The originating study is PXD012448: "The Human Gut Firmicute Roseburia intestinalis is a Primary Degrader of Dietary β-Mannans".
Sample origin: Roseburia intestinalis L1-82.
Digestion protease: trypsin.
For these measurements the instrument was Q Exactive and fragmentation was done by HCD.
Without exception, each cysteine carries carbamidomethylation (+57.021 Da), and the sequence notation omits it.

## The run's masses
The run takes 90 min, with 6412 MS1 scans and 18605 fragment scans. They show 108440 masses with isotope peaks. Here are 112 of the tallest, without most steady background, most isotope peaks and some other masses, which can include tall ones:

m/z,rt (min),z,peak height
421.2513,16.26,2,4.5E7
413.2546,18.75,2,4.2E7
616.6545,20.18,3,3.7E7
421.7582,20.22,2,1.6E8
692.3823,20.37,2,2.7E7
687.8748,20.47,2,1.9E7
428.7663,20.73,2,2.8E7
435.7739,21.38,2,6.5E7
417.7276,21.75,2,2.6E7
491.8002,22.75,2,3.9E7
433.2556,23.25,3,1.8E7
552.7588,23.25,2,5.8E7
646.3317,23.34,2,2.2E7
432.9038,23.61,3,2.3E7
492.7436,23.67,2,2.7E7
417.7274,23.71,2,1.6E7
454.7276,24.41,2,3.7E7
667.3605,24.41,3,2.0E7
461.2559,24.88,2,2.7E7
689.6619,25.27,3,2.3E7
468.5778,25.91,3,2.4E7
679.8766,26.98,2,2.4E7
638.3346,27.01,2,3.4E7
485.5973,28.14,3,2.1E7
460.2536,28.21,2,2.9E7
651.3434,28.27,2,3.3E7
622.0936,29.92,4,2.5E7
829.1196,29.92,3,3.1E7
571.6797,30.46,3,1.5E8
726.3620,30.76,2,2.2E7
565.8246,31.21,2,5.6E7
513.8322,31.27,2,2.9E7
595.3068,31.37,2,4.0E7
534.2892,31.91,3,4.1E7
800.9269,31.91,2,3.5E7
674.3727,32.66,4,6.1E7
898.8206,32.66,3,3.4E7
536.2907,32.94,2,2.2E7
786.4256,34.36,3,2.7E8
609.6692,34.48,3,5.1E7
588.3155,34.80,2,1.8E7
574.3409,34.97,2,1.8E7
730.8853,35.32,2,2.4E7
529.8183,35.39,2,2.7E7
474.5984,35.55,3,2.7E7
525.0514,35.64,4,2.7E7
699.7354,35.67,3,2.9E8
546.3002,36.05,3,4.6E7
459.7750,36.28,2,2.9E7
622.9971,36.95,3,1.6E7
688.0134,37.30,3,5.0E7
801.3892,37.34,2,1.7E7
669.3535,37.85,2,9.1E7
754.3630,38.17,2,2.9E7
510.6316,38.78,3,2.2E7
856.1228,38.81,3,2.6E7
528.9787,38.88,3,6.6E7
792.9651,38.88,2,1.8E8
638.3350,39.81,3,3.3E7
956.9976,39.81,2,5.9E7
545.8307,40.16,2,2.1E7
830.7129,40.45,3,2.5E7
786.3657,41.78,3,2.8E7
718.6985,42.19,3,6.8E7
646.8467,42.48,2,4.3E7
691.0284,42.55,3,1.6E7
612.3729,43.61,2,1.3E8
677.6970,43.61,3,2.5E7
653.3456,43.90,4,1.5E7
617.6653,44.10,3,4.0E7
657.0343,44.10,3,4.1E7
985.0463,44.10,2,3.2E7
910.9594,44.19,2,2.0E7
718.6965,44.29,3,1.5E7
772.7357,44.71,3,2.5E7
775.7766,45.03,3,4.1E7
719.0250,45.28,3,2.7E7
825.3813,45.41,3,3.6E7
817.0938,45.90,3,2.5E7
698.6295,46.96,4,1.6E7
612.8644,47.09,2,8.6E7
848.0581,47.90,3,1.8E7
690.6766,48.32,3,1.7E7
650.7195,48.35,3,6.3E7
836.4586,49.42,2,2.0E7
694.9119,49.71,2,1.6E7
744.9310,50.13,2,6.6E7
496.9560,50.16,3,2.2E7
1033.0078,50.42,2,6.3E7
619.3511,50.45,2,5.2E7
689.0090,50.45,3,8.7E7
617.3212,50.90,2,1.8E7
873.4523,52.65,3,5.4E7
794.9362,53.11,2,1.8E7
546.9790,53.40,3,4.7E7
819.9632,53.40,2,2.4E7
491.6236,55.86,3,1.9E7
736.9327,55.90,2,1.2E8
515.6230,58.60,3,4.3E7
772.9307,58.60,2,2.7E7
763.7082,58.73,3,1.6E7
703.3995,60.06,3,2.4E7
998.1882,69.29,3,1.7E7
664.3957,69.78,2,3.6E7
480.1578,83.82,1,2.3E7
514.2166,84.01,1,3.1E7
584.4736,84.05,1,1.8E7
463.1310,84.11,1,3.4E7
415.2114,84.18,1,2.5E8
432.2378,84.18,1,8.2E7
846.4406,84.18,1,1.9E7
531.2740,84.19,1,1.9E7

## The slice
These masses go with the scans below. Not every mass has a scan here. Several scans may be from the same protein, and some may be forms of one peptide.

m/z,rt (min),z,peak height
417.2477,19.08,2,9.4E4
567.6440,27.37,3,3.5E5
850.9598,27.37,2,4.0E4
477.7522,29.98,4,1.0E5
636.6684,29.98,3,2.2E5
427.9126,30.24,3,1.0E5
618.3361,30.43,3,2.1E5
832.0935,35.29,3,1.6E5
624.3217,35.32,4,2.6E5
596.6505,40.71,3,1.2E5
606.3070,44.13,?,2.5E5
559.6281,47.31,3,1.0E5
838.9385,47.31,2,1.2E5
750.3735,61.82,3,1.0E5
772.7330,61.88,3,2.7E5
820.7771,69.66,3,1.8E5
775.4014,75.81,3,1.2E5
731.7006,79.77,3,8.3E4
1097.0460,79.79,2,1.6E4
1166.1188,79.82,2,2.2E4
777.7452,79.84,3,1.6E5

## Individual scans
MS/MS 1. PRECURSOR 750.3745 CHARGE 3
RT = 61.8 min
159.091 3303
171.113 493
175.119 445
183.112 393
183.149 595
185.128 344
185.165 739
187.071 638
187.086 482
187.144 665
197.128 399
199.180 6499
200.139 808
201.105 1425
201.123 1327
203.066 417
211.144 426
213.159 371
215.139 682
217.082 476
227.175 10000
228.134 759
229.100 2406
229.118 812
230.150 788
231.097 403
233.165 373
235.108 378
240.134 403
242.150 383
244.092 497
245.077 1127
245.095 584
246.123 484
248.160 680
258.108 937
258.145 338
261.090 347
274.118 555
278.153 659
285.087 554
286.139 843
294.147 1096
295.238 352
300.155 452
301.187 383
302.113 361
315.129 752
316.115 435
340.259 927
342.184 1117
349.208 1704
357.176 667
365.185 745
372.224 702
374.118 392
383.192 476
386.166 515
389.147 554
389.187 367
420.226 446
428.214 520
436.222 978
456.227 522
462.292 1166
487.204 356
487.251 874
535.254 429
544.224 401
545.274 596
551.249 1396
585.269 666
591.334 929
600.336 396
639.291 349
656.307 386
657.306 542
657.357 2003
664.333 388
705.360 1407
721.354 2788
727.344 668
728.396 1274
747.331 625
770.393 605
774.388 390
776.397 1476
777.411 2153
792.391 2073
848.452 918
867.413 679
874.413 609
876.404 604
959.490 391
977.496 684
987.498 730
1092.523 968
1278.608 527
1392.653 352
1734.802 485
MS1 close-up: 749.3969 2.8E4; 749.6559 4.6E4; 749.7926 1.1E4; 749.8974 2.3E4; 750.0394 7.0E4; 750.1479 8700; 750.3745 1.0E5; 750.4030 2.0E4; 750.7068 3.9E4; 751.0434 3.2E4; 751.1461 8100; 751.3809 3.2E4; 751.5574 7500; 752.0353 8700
What each peak is:
mz,ion
248.160,y2 +TK
349.208,y3 +T
462.292,y4 +I
591.334,y5 +E
777.411,y6 +W
848.452,y7 +A
977.496,y8 +E
1092.523,y9 +D
1278.608,y10 +W
227.175,b2 +IL
340.259,b3 +L
770.393,b7
230.150,y2-H2O
959.490,y8-H2O
199.180,a2
240.134,int. GLS-H2O
258.145,int. GLS
300.155,int. EGL
316.115,int. EEG
374.118,int. DEE
389.147,int. SWD
487.204,int. LDEE
159.091,imm(W)
Top hit: ILLDEEGLSWDEAWEITTK as its M+1 isotope [0.99]
From: Alpha-1,4 glucan phosphorylase (glgP, C7G8Z7)

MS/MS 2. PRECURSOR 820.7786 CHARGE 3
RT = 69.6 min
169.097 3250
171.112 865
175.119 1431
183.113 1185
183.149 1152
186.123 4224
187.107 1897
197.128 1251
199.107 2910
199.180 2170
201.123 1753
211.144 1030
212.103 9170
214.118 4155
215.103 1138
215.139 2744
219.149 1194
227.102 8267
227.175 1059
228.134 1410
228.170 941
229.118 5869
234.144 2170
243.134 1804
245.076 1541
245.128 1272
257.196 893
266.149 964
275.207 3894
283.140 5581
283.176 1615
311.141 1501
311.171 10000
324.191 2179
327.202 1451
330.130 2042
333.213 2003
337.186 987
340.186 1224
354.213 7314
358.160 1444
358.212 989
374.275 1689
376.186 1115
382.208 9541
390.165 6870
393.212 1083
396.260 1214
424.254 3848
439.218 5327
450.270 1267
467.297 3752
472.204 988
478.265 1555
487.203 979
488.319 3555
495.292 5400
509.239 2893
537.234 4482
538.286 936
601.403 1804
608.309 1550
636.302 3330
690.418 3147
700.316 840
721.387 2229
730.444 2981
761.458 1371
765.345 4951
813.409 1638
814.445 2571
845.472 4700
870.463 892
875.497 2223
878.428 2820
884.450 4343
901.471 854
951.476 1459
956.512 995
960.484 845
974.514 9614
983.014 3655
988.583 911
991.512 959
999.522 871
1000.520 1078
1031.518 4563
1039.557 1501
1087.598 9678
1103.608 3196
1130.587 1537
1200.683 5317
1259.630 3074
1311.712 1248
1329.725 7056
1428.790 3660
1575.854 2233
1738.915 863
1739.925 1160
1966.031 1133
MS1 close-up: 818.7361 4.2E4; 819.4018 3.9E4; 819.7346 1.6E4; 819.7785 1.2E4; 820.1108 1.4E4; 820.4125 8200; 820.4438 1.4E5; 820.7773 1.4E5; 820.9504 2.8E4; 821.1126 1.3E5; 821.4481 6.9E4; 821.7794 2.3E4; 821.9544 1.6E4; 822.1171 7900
What each peak is:
mz,ion
275.207,y2 +KK
374.275,y3 +V
488.319,y4 +N
601.403,y5 +L
730.444,y6 +E
845.472,y7 +D
974.514,y8 +E
1087.598,y9 +I
1200.683,y10 +I
1329.725,y11 +E
1428.790,y12 +V
1575.854,y13 +F
1738.915,y14 +Y
983.014,y16(2+) +PE
1039.557,y17(2+) +L
169.097,b2 +AP
283.140,b3 +N
382.208,b4 +V
495.292,b5 +L
721.387,b7 +PE
884.450,b8 +Y
1031.518,b9 +F
1130.587,b10 +V
1259.630,b11 +E
257.196,y2-H2O
956.512,y8-H2O
1311.712,y11-H2O
478.265,b5-NH3
354.213,a4
467.297,a5
311.171,int. PNV
327.202,int. NVL
340.186,int. LPE
358.160,int. IED
376.186,int. FVE
390.165,int. PEY
424.254,int. PNVL
472.204,int. DELN
487.203,int. IEDE
537.234,int. PEYF
636.302,int. PEYFV
765.345,int. PEYFVE
1739.925,y14 iso1
Top hit: APNVLPEYFVEIIEDELNVKK as its M+1 isotope [0.95]
From: Isoleucine--tRNA ligase (ileS, A0AAQ2Z6C3)

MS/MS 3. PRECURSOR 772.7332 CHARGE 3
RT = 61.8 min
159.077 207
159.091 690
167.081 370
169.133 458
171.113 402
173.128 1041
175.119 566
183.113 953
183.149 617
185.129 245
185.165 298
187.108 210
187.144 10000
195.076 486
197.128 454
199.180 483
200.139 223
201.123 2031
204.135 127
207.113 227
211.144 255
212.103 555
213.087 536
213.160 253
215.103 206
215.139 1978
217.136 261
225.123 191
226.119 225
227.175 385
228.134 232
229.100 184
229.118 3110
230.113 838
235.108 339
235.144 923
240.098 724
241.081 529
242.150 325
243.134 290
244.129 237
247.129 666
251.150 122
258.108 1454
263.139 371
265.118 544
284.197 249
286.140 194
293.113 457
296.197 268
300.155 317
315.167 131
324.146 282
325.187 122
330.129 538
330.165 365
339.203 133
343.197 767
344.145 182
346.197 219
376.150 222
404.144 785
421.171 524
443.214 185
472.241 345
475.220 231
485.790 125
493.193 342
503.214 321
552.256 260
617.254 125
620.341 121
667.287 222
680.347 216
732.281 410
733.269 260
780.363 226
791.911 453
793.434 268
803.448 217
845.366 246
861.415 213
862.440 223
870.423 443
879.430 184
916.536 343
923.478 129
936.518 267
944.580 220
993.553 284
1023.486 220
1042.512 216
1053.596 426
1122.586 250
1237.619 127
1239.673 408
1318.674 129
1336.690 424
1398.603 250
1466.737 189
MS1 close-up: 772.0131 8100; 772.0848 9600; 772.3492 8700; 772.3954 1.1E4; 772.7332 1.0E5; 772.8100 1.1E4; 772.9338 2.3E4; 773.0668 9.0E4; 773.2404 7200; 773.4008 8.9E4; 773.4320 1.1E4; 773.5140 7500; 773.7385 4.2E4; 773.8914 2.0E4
What each peak is:
mz,ion
247.129,y2 +EV
346.197,y3 +V
803.448,y7
916.536,y8 +L
1053.596,y9 +H
1239.673,y10 +W
620.341,y10(2+)
791.911,y13(2+) +DDI
215.139,b2 +TI
343.197,b3 +Q
472.241,b4 +E
229.118,y2-H2O
1042.512,y17-H2O(2+)
197.128,b2-H2O
325.187,b3-H2O
870.423,b14-NH3(2+)
187.144,a2
173.128,int. TV-CO
183.113,int. TV-H2O
187.108,int. VD-CO
201.123,int. TV
215.103,int. VD
230.113,int. QE-CO
235.144,int. YV-CO
240.098,int. QE-H2O
242.150,int. IQ
244.129,int. DK
251.150,int. HL
258.108,int. QE
263.139,int. YV
265.118,int. EY-CO
293.113,int. EY
324.146,int. WH
330.129,int. VDD
330.165,int. TVE
344.145,int. DDI
421.171,int. QEY
443.214,int. VDDI
493.193,int. YVDD
552.256,int. DIWH
159.091,imm(W)
Top hit: TIQEYVDDIWHLDKITVEV [0.99]
From: Alpha-1,4 glucan phosphorylase (glgP, C7G8Z7)

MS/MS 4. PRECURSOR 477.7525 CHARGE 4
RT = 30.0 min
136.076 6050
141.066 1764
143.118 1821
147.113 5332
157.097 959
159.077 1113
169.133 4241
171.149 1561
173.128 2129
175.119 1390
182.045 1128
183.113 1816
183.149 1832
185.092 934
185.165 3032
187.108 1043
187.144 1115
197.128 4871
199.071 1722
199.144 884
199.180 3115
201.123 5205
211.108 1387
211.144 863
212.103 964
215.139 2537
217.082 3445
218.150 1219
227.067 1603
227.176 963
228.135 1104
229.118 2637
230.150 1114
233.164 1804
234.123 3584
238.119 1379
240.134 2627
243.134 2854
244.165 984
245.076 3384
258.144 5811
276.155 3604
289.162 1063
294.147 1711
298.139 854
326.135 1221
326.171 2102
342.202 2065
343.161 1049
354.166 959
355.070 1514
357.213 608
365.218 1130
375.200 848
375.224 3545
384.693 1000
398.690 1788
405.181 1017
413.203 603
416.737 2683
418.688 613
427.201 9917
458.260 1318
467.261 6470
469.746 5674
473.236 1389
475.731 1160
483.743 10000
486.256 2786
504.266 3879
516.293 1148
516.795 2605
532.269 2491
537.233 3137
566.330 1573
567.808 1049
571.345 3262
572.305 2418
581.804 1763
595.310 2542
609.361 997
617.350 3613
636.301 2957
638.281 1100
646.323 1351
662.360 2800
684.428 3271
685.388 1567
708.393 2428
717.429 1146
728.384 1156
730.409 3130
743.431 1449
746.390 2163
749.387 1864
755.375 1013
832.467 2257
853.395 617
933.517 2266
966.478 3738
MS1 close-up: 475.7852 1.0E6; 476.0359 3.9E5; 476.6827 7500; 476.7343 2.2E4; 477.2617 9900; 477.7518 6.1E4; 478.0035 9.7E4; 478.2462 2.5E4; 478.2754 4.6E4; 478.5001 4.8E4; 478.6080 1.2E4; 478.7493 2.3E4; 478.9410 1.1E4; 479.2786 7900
What each peak is:
mz,ion
147.113,y1 +K
276.155,y2 +E
375.224,y3 +V
504.266,y4 +E
617.350,y5 +L
746.390,y6 +E
398.690,b7(2+)
853.395,b8 +G
427.201,b8(2+)
966.478,b9 +L
483.743,b9(2+)
532.269,b10(2+) +P
581.804,b11(2+) +V
646.323,b12(2+) +E
258.144,y2-H2O
357.213,y3-H2O
486.256,y4-H2O
728.384,y6-H2O
183.113,b2-NH3
240.134,b3-NH3
418.688,b8-NH3(2+)
326.171,int. PVE
342.202,int. VEL
Top hit: KAGWDTHGLPVELEVEK [0.99]
From: Isoleucine--tRNA ligase (ileS, A0AAQ2Z6C3)
Probable co-eluting peptide: TKDLLILVDQM(ox)K (3+), giving b2 230.150, y2 294.147, b4 458.260, y4 537.233, b5 571.345, y5 636.301, b6 684.428, y6 749.387

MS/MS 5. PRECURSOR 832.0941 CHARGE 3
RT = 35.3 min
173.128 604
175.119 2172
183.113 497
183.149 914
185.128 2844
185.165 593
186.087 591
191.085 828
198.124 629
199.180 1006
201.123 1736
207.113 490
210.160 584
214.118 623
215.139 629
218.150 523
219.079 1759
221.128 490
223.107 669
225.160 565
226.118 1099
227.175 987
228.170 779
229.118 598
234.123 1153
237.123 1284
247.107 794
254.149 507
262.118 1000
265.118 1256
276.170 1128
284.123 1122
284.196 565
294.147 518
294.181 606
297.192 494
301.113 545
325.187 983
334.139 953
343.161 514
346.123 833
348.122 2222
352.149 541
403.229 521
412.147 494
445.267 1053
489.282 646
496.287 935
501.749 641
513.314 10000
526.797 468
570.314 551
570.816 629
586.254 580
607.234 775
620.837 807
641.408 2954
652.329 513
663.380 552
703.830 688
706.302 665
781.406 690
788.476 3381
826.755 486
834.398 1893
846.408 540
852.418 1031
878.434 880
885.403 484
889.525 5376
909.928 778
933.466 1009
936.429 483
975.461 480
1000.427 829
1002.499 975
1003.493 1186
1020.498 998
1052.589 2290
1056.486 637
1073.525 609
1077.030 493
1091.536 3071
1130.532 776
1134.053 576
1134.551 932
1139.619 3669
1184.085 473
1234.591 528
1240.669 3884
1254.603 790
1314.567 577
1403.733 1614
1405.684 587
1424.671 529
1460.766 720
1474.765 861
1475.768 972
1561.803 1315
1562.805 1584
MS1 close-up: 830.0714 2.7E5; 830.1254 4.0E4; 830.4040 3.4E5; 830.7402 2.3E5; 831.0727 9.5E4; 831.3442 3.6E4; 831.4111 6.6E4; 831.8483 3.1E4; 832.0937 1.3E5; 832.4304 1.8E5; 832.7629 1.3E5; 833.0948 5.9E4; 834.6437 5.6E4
What each peak is:
mz,ion
175.119,y1 +R
513.314,y4 +PQL
641.408,y5 +K
788.476,y6 +F
889.525,y7 +T
445.267,y7(2+)
1052.589,y8 +Y
526.797,y8(2+)
1139.619,y9 +S
570.314,y9(2+)
1240.669,y10 +T
620.837,y10(2+)
1403.733,y11 +Y
1474.765,y12 +A
1561.803,y13 +S
781.406,y13(2+)
1003.493,y17(2+)
1077.030,y18(2+) +F
1134.053,y19(2+) +N
228.170,b2 +KV
489.282,b4 +NF
834.398,b7 +TED
933.466,b8 +V
1020.498,b9 +S
1091.536,b10 +A
1254.603,b11 +Y
496.287,y4-NH3
210.160,b2-H2O
325.187,b3-NH3
501.749,b9-H2O(2+)
1073.525,b10-H2O
1424.671,b13-H2O
198.124,int. PQ-CO
214.118,int. VN
226.118,int. PQ
234.123,int. NF-CO
237.123,int. YT-CO
247.107,int. YT-H2O
262.118,int. NF
265.118,int. YT
276.170,int. FK
334.139,int. YTS-H2O
346.123,int. TED
352.149,int. YTS
570.816,y9(2+) iso1
1134.551,y19(2+) iso1
1475.768,y12 iso1
1562.805,y13 iso1
Top hit: KVNFTEDVSAYTSYTFKPQLR [0.99]
From: Isoleucine--tRNA ligase (ileS, A0AAQ2Z6C3)

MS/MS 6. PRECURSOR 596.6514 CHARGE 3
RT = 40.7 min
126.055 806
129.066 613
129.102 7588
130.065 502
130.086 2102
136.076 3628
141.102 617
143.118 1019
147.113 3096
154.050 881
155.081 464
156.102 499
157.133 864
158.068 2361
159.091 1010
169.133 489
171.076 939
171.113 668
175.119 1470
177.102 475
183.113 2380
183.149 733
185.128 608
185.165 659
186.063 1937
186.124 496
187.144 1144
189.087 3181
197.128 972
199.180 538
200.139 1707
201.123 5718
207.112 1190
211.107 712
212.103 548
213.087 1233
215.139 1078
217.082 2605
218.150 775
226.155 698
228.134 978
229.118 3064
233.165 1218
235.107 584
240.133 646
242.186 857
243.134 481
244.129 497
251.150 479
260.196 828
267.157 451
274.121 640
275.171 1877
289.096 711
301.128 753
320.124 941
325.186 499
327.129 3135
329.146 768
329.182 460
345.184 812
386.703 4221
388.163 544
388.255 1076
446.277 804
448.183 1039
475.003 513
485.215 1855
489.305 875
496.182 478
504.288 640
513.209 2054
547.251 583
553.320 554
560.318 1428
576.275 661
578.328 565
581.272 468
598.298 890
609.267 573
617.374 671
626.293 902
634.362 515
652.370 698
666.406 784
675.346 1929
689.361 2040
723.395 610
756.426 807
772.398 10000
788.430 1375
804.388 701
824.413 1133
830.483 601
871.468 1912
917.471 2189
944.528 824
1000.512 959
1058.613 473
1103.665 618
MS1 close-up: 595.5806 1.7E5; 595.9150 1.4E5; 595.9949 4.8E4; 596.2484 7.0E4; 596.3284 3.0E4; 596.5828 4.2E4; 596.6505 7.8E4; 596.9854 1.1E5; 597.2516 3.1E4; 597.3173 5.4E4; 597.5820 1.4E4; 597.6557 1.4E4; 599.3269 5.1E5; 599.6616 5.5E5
What each peak is:
mz,ion
147.113,y1 +K
260.196,y2 +L
446.277,y3 +W
560.318,y4 +N
675.346,y5 +D
772.398,y6 +P
386.703,y6(2+)
871.468,y7 +V
1000.512,y8 +E
242.186,b2 +IK
689.361,b6
345.184,b6(2+)
788.430,b7 +V
917.471,b8 +E
129.102,y1-H2O
130.086,y1-NH3
320.124,int. DGF
327.129,int. PDN
448.183,int. DGFQ
513.209,int. PDNW
626.293,int. PDNWL
159.091,imm(W)
Top hit: IKDGFQVEVPDNWLK [0.99]
From: Alpha-1,4 glucan phosphorylase (glgP, C7G8Z7)

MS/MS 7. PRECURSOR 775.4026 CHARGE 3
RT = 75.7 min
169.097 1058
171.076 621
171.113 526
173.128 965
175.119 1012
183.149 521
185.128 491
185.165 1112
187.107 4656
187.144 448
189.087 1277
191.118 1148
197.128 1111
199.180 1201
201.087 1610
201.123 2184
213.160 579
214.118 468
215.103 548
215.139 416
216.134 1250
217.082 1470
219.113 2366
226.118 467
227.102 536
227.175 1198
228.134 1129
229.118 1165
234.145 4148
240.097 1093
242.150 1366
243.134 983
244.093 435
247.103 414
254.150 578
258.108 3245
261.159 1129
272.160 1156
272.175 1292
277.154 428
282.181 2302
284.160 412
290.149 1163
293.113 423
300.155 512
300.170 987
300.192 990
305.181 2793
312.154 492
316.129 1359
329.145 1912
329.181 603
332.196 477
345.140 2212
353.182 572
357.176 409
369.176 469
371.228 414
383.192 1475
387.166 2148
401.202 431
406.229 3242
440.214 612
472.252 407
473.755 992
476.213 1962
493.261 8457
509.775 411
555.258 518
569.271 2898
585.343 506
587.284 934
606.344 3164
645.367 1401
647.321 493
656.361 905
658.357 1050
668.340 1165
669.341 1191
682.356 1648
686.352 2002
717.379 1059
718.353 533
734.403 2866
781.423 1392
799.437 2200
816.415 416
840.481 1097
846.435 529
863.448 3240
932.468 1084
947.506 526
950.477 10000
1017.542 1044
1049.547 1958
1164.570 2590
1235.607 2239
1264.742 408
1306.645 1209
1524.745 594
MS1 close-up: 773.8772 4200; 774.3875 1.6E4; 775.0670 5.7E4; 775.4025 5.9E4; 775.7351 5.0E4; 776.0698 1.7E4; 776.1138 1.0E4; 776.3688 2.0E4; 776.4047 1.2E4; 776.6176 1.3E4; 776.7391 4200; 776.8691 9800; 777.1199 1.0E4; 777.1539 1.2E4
What each peak is:
mz,ion
234.145,y2 +SK
305.181,y3 +A
406.229,y4 +T
493.261,y5 +S
606.344,y6 +I
734.403,y7 +Q
863.448,y8 +E
950.477,y9 +S
1049.547,y10 +V
1164.570,y11 +D
1235.607,y12 +A
1306.645,y13 +A
1524.745,y15 +FA
187.107,b2 +VS
300.192,b3 +I
371.228,b4 +A
686.352,b6 +EW
799.437,b7 +I
1017.542,b9 +FA
216.134,y2-H2O
717.379,y7-NH3
932.468,y9-H2O
169.097,b2-H2O
282.181,b3-H2O
668.340,b6-H2O
781.423,b7-H2O
658.357,a6
171.076,int. ST-H2O
173.128,int. SI-CO
185.128,int. IA
189.087,int. ST
191.118,int. FA-CO
201.087,int. AE
201.123,int. SI
214.118,int. AAA
215.103,int. DV
217.082,int. SE
219.113,int. FA
240.097,int. EQ-H2O
242.150,int. QI
254.150,int. SIA-H2O
258.108,int. EQ
261.159,int. IF
272.160,int. SIA
272.175,int. WI-CO
290.149,int. FAA
300.170,int. WI
316.129,int. EW
329.145,int. AAAD
329.181,int. QIS
332.196,int. IFA
345.140,int. SEQ
357.176,int. AADV
387.166,int. AEW
401.202,int. SIAE
669.341,b6-H2O iso1
Top hit: VSIAEWIFAAADVSEQISTASK as its M+1 isotope [0.99]
From: Alpha-1,4 glucan phosphorylase (glgP, C7G8Z7)

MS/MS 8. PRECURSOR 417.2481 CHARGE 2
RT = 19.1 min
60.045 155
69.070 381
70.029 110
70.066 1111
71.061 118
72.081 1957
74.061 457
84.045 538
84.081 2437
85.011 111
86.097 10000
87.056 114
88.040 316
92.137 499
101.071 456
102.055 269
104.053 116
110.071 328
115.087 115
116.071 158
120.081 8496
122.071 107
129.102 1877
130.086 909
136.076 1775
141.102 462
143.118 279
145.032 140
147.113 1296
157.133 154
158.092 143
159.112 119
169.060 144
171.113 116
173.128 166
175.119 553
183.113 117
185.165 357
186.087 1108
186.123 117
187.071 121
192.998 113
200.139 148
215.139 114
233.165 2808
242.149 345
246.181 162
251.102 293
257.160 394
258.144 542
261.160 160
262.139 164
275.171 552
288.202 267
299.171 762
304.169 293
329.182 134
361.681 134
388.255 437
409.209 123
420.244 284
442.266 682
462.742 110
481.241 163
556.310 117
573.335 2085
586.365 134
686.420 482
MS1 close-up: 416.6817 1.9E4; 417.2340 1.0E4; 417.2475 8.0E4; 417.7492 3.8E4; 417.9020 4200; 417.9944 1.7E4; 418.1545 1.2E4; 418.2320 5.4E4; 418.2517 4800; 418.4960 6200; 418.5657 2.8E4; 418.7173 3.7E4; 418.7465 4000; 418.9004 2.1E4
What each peak is:
mz,ion
147.113,y1 +K
275.171,y2 +Q
388.255,y3 +I
573.335,y5 +GQ
686.420,y6 +L
261.160,b2 +FL
129.102,y1-H2O
130.086,y1-NH3
257.160,y2-H2O
258.144,y2-NH3
556.310,y5-NH3
233.165,a2
143.118,int. LG-CO
158.092,int. GQ-CO
171.113,int. LG
186.087,int. GQ
242.149,int. QI
299.171,int. LGQ
84.045,imm(Q-NH3)
84.081,imm(K-NH3)
86.097,imm(L/I)
101.071,imm(Q)
120.081,imm(F)
Top hit: FLGQIQK [0.85]
From: Isoleucine--tRNA ligase (ileS, A0AAQ2Z6C3)

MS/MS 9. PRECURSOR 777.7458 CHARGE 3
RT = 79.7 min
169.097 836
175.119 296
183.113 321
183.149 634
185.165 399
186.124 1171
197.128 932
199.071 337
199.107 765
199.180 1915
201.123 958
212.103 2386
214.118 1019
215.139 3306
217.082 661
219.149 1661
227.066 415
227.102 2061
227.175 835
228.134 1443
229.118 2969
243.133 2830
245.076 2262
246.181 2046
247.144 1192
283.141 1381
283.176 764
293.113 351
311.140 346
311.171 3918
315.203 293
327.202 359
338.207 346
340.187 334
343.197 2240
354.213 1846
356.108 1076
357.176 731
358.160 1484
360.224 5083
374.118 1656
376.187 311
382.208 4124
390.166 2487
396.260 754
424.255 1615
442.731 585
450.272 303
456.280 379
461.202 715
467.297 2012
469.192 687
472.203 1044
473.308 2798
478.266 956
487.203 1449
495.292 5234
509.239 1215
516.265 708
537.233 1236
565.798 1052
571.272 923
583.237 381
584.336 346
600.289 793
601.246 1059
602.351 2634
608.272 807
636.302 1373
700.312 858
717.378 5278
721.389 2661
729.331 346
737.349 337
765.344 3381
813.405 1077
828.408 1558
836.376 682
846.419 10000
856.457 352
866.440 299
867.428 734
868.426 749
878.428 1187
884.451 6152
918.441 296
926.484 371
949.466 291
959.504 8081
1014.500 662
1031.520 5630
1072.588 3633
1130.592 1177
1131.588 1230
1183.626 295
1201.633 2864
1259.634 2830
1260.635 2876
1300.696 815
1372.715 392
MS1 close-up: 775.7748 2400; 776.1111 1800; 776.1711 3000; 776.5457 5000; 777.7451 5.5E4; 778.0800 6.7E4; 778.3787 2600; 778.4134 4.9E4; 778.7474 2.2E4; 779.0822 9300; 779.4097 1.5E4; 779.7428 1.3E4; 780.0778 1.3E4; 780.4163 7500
What each peak is:
mz,ion
246.181,y2 +VK
360.224,y3 +N
473.308,y4 +L
602.351,y5 +E
717.378,y6 +D
846.419,y7 +E
959.504,y8 +I
1072.588,y9 +I
1201.633,y10 +E
1300.696,y11 +V
169.097,b2 +AP
283.141,b3 +N
382.208,b4 +V
495.292,b5 +L
721.389,b7 +PE
884.451,b8 +Y
1031.520,b9 +F
1130.592,b10 +V
1259.634,b11 +E
1372.715,b12 +I
343.197,y3-NH3
456.280,y4-NH3
584.336,y5-H2O
828.408,y7-H2O
1183.626,y10-H2O
478.266,b5-NH3
866.440,b8-H2O
867.428,b8-NH3
1014.500,b9-NH3
354.213,a4
467.297,a5
856.457,a8
186.124,int. NV-CO
199.107,int. PE-CO
199.180,int. II-CO
201.123,int. VE-CO
212.103,int. PN
214.118,int. NV
215.139,int. EI-CO
217.082,int. ED-CO
219.149,int. FV-CO
227.066,int. ED-H2O
227.102,int. PE
227.175,int. II
228.134,int. LN
229.118,int. VE
243.133,int. EI
245.076,int. ED
247.144,int. FV
293.113,int. EY
311.140,int. YF
311.171,int. PNV
327.202,int. NVL
340.187,int. LPE
356.108,int. EDE-H2O
357.176,int. ELN
358.160,int. IED
374.118,int. EDE
376.187,int. FVE
390.166,int. PEY
424.255,int. PNVL
472.203,int. DELN
487.203,int. IEDE
537.233,int. PEYF
636.302,int. PEYFV
765.344,int. PEYFVE
868.426,b8-NH3 iso1
1131.588,b10 iso1
1260.635,b11 iso1
Top hit: APNVLPEYFVEIIEDELNVK [0.98]
From: Isoleucine--tRNA ligase (ileS, A0AAQ2Z6C3)

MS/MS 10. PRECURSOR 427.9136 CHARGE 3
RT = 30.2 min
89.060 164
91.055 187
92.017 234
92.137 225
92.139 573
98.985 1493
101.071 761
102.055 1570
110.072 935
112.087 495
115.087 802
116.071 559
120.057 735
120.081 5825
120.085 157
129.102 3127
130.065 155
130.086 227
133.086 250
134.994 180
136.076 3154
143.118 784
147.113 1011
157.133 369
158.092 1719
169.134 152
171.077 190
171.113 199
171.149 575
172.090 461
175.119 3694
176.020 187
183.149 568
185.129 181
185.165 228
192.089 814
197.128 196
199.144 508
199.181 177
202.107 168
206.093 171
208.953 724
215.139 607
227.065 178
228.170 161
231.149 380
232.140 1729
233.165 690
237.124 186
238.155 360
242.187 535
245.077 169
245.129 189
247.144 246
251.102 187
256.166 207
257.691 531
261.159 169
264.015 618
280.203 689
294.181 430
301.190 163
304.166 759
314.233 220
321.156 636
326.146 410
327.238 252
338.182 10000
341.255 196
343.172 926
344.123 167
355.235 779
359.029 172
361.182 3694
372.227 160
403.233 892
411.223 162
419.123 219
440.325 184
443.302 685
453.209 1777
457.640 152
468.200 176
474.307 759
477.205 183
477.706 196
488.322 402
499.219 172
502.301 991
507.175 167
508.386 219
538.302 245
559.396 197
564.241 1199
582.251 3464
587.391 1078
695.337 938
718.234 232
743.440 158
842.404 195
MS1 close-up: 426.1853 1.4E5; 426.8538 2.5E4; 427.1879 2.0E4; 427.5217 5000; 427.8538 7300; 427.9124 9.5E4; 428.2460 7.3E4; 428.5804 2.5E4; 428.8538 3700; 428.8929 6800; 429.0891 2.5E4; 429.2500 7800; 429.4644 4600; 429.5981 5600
What each peak is:
mz,ion
175.119,y1 +R
338.182,y2 +Y
453.209,y3 +D
582.251,y4 +E
695.337,y5 +I
842.404,y6 +F
242.187,b2 +IK
341.255,b3 +V
440.325,b4 +V
587.391,b5 +F
158.092,y1-NH3
321.156,y2-NH3
564.241,y4-H2O
559.396,a5
171.149,int. VV-CO
199.144,int. VV
227.065,int. ED-H2O
228.170,int. KV
233.165,int. FI-CO
245.077,int. ED
247.144,int. VF
261.159,int. FI
327.238,int. KVV
474.307,int. KVVF
102.055,imm(E)
112.087,imm(R-NH3)
120.081,imm(F)
136.076,imm(Y)
Top hit: IKVVFIEDYR [0.99]
From: Alpha-1,4 glucan phosphorylase (glgP, C7G8Z7)

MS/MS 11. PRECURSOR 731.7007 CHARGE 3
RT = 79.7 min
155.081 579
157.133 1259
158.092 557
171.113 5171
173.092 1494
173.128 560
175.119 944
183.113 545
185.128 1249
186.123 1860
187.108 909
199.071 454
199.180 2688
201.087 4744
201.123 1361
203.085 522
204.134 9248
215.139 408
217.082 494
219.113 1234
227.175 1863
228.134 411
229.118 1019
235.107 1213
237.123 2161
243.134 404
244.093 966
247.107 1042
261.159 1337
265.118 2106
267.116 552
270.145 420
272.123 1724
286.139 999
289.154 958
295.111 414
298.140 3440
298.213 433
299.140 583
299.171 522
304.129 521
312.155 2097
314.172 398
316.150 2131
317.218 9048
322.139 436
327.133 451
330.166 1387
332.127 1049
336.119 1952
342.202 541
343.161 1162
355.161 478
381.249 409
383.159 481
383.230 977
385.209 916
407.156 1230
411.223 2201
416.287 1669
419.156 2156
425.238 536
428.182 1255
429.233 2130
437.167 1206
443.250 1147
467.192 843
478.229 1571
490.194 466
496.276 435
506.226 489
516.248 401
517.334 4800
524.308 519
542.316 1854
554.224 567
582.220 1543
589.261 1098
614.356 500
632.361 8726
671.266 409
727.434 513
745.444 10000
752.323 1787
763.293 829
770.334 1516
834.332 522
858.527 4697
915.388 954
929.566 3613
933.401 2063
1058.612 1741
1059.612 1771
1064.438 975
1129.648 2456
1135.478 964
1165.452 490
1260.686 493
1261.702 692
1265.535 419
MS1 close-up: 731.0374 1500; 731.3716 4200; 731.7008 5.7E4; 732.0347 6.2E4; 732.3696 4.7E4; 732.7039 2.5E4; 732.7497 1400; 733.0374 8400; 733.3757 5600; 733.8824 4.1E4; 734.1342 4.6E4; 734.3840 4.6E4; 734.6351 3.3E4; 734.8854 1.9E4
What each peak is:
mz,ion
204.134,y2 +GK
317.218,y3 +L
416.287,y4 +V
517.334,y5 +T
632.361,y6 +D
745.444,y7 +L
858.527,y8 +L
929.566,y9 +A
1058.612,y10 +E
1129.648,y11 +A
1260.686,y12 +M
171.113,b2 +AV
286.139,b3 +D
343.161,b4 +G
506.226,b5 +Y
770.334,b7 +TY
933.401,b8 +Y
1064.438,b9 +M
1135.478,b10 +A
186.123,y2-H2O
187.108,y2-NH3
614.356,y6-H2O
727.434,y7-H2O
589.261,b6-H2O
752.323,b7-H2O
915.388,b8-H2O
478.229,a5
157.133,int. AL-CO
173.092,int. AE-CO
173.128,int. TV-CO
183.113,int. TV-H2O
185.128,int. AL
199.071,int. DT-H2O
199.180,int. LL-CO
201.087,int. AE
201.123,int. TV
203.085,int. MA
217.082,int. DT
227.175,int. LL
229.118,int. LD
237.123,int. YT-CO
247.107,int. YT-H2O
265.118,int. YT
267.116,int. YM-CO
272.123,int. VDG
295.111,int. YM
298.140,int. DTV-H2O
298.213,int. ALL
299.140,int. YY-CO
304.129,int. GYT-H2O
312.155,int. LDT-H2O
314.172,int. EAL
316.150,int. DTV
322.139,int. GYT
327.133,int. YY
330.166,int. LDT
332.127,int. MAE
336.119,int. DGY
342.202,int. LLD
385.209,int. AEAL
428.182,int. YTY
429.233,int. LDTV
437.167,int. DGYT
443.250,int. LLDT
1059.612,y10 iso1
Top hit: AVDGYTYYMAEALLDTVLGK [0.99]
From: Isoleucine--tRNA ligase (ileS, A0AAQ2Z6C3)

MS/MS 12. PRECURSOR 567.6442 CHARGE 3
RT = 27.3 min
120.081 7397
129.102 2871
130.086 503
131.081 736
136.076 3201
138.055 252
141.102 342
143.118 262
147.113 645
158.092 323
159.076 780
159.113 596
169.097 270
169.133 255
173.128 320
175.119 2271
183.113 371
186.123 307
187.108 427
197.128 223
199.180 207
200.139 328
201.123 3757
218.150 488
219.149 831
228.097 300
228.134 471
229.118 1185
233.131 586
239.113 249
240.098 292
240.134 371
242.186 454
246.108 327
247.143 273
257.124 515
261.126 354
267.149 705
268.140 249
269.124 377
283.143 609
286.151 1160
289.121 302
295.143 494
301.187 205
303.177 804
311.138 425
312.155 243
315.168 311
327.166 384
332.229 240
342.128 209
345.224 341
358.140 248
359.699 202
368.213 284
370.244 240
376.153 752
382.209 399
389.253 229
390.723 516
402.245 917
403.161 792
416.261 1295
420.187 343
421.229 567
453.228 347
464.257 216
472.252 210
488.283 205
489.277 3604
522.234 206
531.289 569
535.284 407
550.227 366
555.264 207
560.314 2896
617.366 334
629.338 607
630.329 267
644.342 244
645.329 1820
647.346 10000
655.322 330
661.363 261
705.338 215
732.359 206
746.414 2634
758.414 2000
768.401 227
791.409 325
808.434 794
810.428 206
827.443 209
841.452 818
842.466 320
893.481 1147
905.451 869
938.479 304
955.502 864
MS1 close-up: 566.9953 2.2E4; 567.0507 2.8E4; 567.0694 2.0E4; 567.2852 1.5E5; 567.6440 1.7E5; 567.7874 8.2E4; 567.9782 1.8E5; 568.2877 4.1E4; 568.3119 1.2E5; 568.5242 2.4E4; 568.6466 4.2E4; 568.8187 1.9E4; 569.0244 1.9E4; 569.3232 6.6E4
What each peak is:
mz,ion
175.119,y1 +R
303.177,y2 +Q
402.245,y3 +V
489.277,y4 +S
560.314,y5 +A
647.346,y6 +S
746.414,y7 +V
893.481,y8 +F
242.186,b2 +LK
370.244,b3 +Q
661.363,b5 +QY
808.434,b6 +F
955.502,b7 +F
158.092,y1-NH3
286.151,y2-NH3
472.252,y4-NH3
629.338,y6-H2O
315.168,y6-H2O(2+)
644.342,b5-NH3
791.409,b6-NH3
938.479,b7-NH3
131.081,int. SA-CO
159.076,int. SA
159.113,int. VS-CO
169.097,int. VS-H2O
187.108,int. VS
200.139,int. VQ-CO
219.149,int. FV-CO
228.097,int. SAS-H2O
228.134,int. VQ
246.108,int. SAS
247.143,int. FV
257.124,int. QQ
267.149,int. FF-CO
283.143,int. YF-CO
295.143,int. FF
311.138,int. YF
420.187,int. QQY
120.081,imm(F)
136.076,imm(Y)
Top hit: LKQQYFFVSASVQR [0.99]
From: Alpha-1,4 glucan phosphorylase (glgP, C7G8Z7)

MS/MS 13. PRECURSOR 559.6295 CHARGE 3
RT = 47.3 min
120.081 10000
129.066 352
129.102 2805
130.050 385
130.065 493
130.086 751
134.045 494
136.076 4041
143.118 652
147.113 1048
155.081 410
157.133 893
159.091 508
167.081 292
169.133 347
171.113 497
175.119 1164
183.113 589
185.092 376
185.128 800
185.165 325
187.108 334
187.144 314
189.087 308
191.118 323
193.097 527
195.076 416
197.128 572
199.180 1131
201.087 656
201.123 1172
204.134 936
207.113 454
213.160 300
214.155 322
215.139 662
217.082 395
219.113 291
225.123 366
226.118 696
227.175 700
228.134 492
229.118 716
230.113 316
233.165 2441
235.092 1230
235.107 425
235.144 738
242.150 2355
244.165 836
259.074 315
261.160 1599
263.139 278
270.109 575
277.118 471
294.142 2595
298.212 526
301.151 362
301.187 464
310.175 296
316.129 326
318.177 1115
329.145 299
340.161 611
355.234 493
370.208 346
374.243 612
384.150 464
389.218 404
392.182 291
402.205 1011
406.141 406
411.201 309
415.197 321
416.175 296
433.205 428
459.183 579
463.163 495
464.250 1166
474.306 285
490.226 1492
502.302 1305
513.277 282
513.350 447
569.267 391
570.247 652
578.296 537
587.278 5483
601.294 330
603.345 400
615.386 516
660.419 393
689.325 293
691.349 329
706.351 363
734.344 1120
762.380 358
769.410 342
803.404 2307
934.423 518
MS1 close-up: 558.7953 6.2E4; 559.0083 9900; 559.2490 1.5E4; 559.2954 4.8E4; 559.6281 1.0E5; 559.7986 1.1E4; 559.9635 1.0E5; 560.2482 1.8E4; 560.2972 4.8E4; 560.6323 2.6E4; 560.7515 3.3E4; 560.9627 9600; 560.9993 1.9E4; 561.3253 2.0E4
What each peak is:
mz,ion
147.113,y1 +K
204.134,y2 +G
318.177,y3 +N
433.205,y4 +D
490.226,y5 +G
587.278,y6 +P
294.142,y6(2+)
734.344,y7 +F
934.423,y9 +AE
261.160,b2 +FI
374.243,b3 +L
502.302,b4 +Q
615.386,b5 +I
129.102,y1-H2O
130.086,y1-NH3
187.108,y2-NH3
301.151,y3-NH3
415.197,y4-H2O
416.175,y4-NH3
569.267,y6-H2O
570.247,y6-NH3
233.165,a2
474.306,a4
155.081,int. PG
199.180,int. IL-CO
201.087,int. AE
214.155,int. LQ-CO
227.175,int. IL
242.150,int. LQ
270.109,int. PGD
277.118,int. EF
329.145,int. QAE
355.234,int. ILQ
370.208,int. QIQ
384.150,int. PGDN
120.081,imm(F)
Top hit: FILQIQAEFPGDNGK [0.99]
From: Alpha-1,4 glucan phosphorylase (glgP, C7G8Z7)

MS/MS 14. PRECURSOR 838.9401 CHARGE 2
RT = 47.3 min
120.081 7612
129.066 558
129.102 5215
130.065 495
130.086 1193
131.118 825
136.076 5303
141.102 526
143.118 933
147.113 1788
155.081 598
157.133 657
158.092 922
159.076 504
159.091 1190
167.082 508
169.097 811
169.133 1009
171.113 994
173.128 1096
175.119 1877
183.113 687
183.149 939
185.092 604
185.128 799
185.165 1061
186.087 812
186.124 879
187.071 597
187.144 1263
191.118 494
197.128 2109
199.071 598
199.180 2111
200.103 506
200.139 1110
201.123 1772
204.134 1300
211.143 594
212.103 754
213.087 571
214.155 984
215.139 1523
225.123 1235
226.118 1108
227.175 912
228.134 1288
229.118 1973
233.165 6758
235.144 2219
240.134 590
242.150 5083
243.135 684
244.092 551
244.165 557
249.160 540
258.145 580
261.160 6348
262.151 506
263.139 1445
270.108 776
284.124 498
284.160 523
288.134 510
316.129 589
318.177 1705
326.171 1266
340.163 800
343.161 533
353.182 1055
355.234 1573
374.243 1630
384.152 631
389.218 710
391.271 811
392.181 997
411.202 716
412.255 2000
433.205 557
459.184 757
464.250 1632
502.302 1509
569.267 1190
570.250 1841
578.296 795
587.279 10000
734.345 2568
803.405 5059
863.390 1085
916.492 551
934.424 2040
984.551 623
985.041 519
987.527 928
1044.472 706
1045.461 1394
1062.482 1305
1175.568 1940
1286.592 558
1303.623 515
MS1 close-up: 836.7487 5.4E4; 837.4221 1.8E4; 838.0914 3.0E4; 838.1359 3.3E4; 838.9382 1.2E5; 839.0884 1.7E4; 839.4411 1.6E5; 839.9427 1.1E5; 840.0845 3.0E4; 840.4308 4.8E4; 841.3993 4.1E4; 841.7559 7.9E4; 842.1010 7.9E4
The same neutral mass as scan 13, at another charge and at about the same time. Recurring here: scan 13's b4, y1, y2, y3, y4, y6, y7 and y9.
What each peak is:
mz,ion
147.113,y1 +K
204.134,y2 +G
318.177,y3 +N
433.205,y4 +D
587.279,y6 +PG
734.345,y7 +F
863.390,y8 +E
934.424,y9 +A
1062.482,y10 +Q
1175.568,y11 +I
1303.623,y12 +Q
261.160,b2 +FI
374.243,b3 +L
502.302,b4 +Q
129.102,y1-H2O
130.086,y1-NH3
186.124,y2-H2O
569.267,y6-H2O
570.250,y6-NH3
1044.472,y10-H2O
1045.461,y10-NH3
1286.592,y12-NH3
233.165,a2
270.108,int. PGD
355.234,int. ILQ
384.152,int. PGDN
120.081,imm(F)
Top hit: FILQIQAEFPGDNGK [0.99]
From: Alpha-1,4 glucan phosphorylase (glgP, C7G8Z7)

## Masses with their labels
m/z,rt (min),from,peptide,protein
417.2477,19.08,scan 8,FLGQIQK,ileS
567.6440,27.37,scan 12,LKQQYFFVSASVQR,glgP
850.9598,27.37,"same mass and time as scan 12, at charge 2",LKQQYFFVSASVQR,glgP
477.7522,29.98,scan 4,KAGWDTHGLPVELEVEK,ileS
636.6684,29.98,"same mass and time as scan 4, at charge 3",KAGWDTHGLPVELEVEK,ileS
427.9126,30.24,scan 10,IKVVFIEDYR,glgP
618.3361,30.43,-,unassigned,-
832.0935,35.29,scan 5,KVNFTEDVSAYTSYTFKPQLR,ileS
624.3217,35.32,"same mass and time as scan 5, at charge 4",KVNFTEDVSAYTSYTFKPQLR,ileS
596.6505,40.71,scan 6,IKDGFQVEVPDNWLK,glgP
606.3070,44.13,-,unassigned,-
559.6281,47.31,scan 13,FILQIQAEFPGDNGK,glgP
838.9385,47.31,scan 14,FILQIQAEFPGDNGK,glgP
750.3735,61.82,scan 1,ILLDEEGLSWDEAWEITTK as its M+1 isotope,glgP
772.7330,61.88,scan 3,TIQEYVDDIWHLDKITVEV,glgP
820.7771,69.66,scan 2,APNVLPEYFVEIIEDELNVKK as its M+1 isotope,ileS
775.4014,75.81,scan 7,VSIAEWIFAAADVSEQISTASK as its M+1 isotope,glgP
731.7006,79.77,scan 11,AVDGYTYYMAEALLDTVLGK,ileS
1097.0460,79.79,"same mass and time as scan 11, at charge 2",AVDGYTYYMAEALLDTVLGK,ileS
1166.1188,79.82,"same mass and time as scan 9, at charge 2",APNVLPEYFVEIIEDELNVK,ileS
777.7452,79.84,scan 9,APNVLPEYFVEIIEDELNVK,ileS

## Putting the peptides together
- Scans 1, 3, 6, 7, 10, 12, 13 and 14: 7 peptides of Alpha-1,4 glucan phosphorylase (glgP, C7G8Z7). These scans cover residues 154-168, 282-295, 333-351, 391-405, 618-649 and 801-819 of its 819 residues.
- Scans 2, 4, 5, 8, 9 and 11: 6 peptides of Isoleucine--tRNA ligase (ileS, A0AAQ2Z6C3). These scans cover residues 82-98, 248-267, 849-889 and 898-904 of its 1063 residues.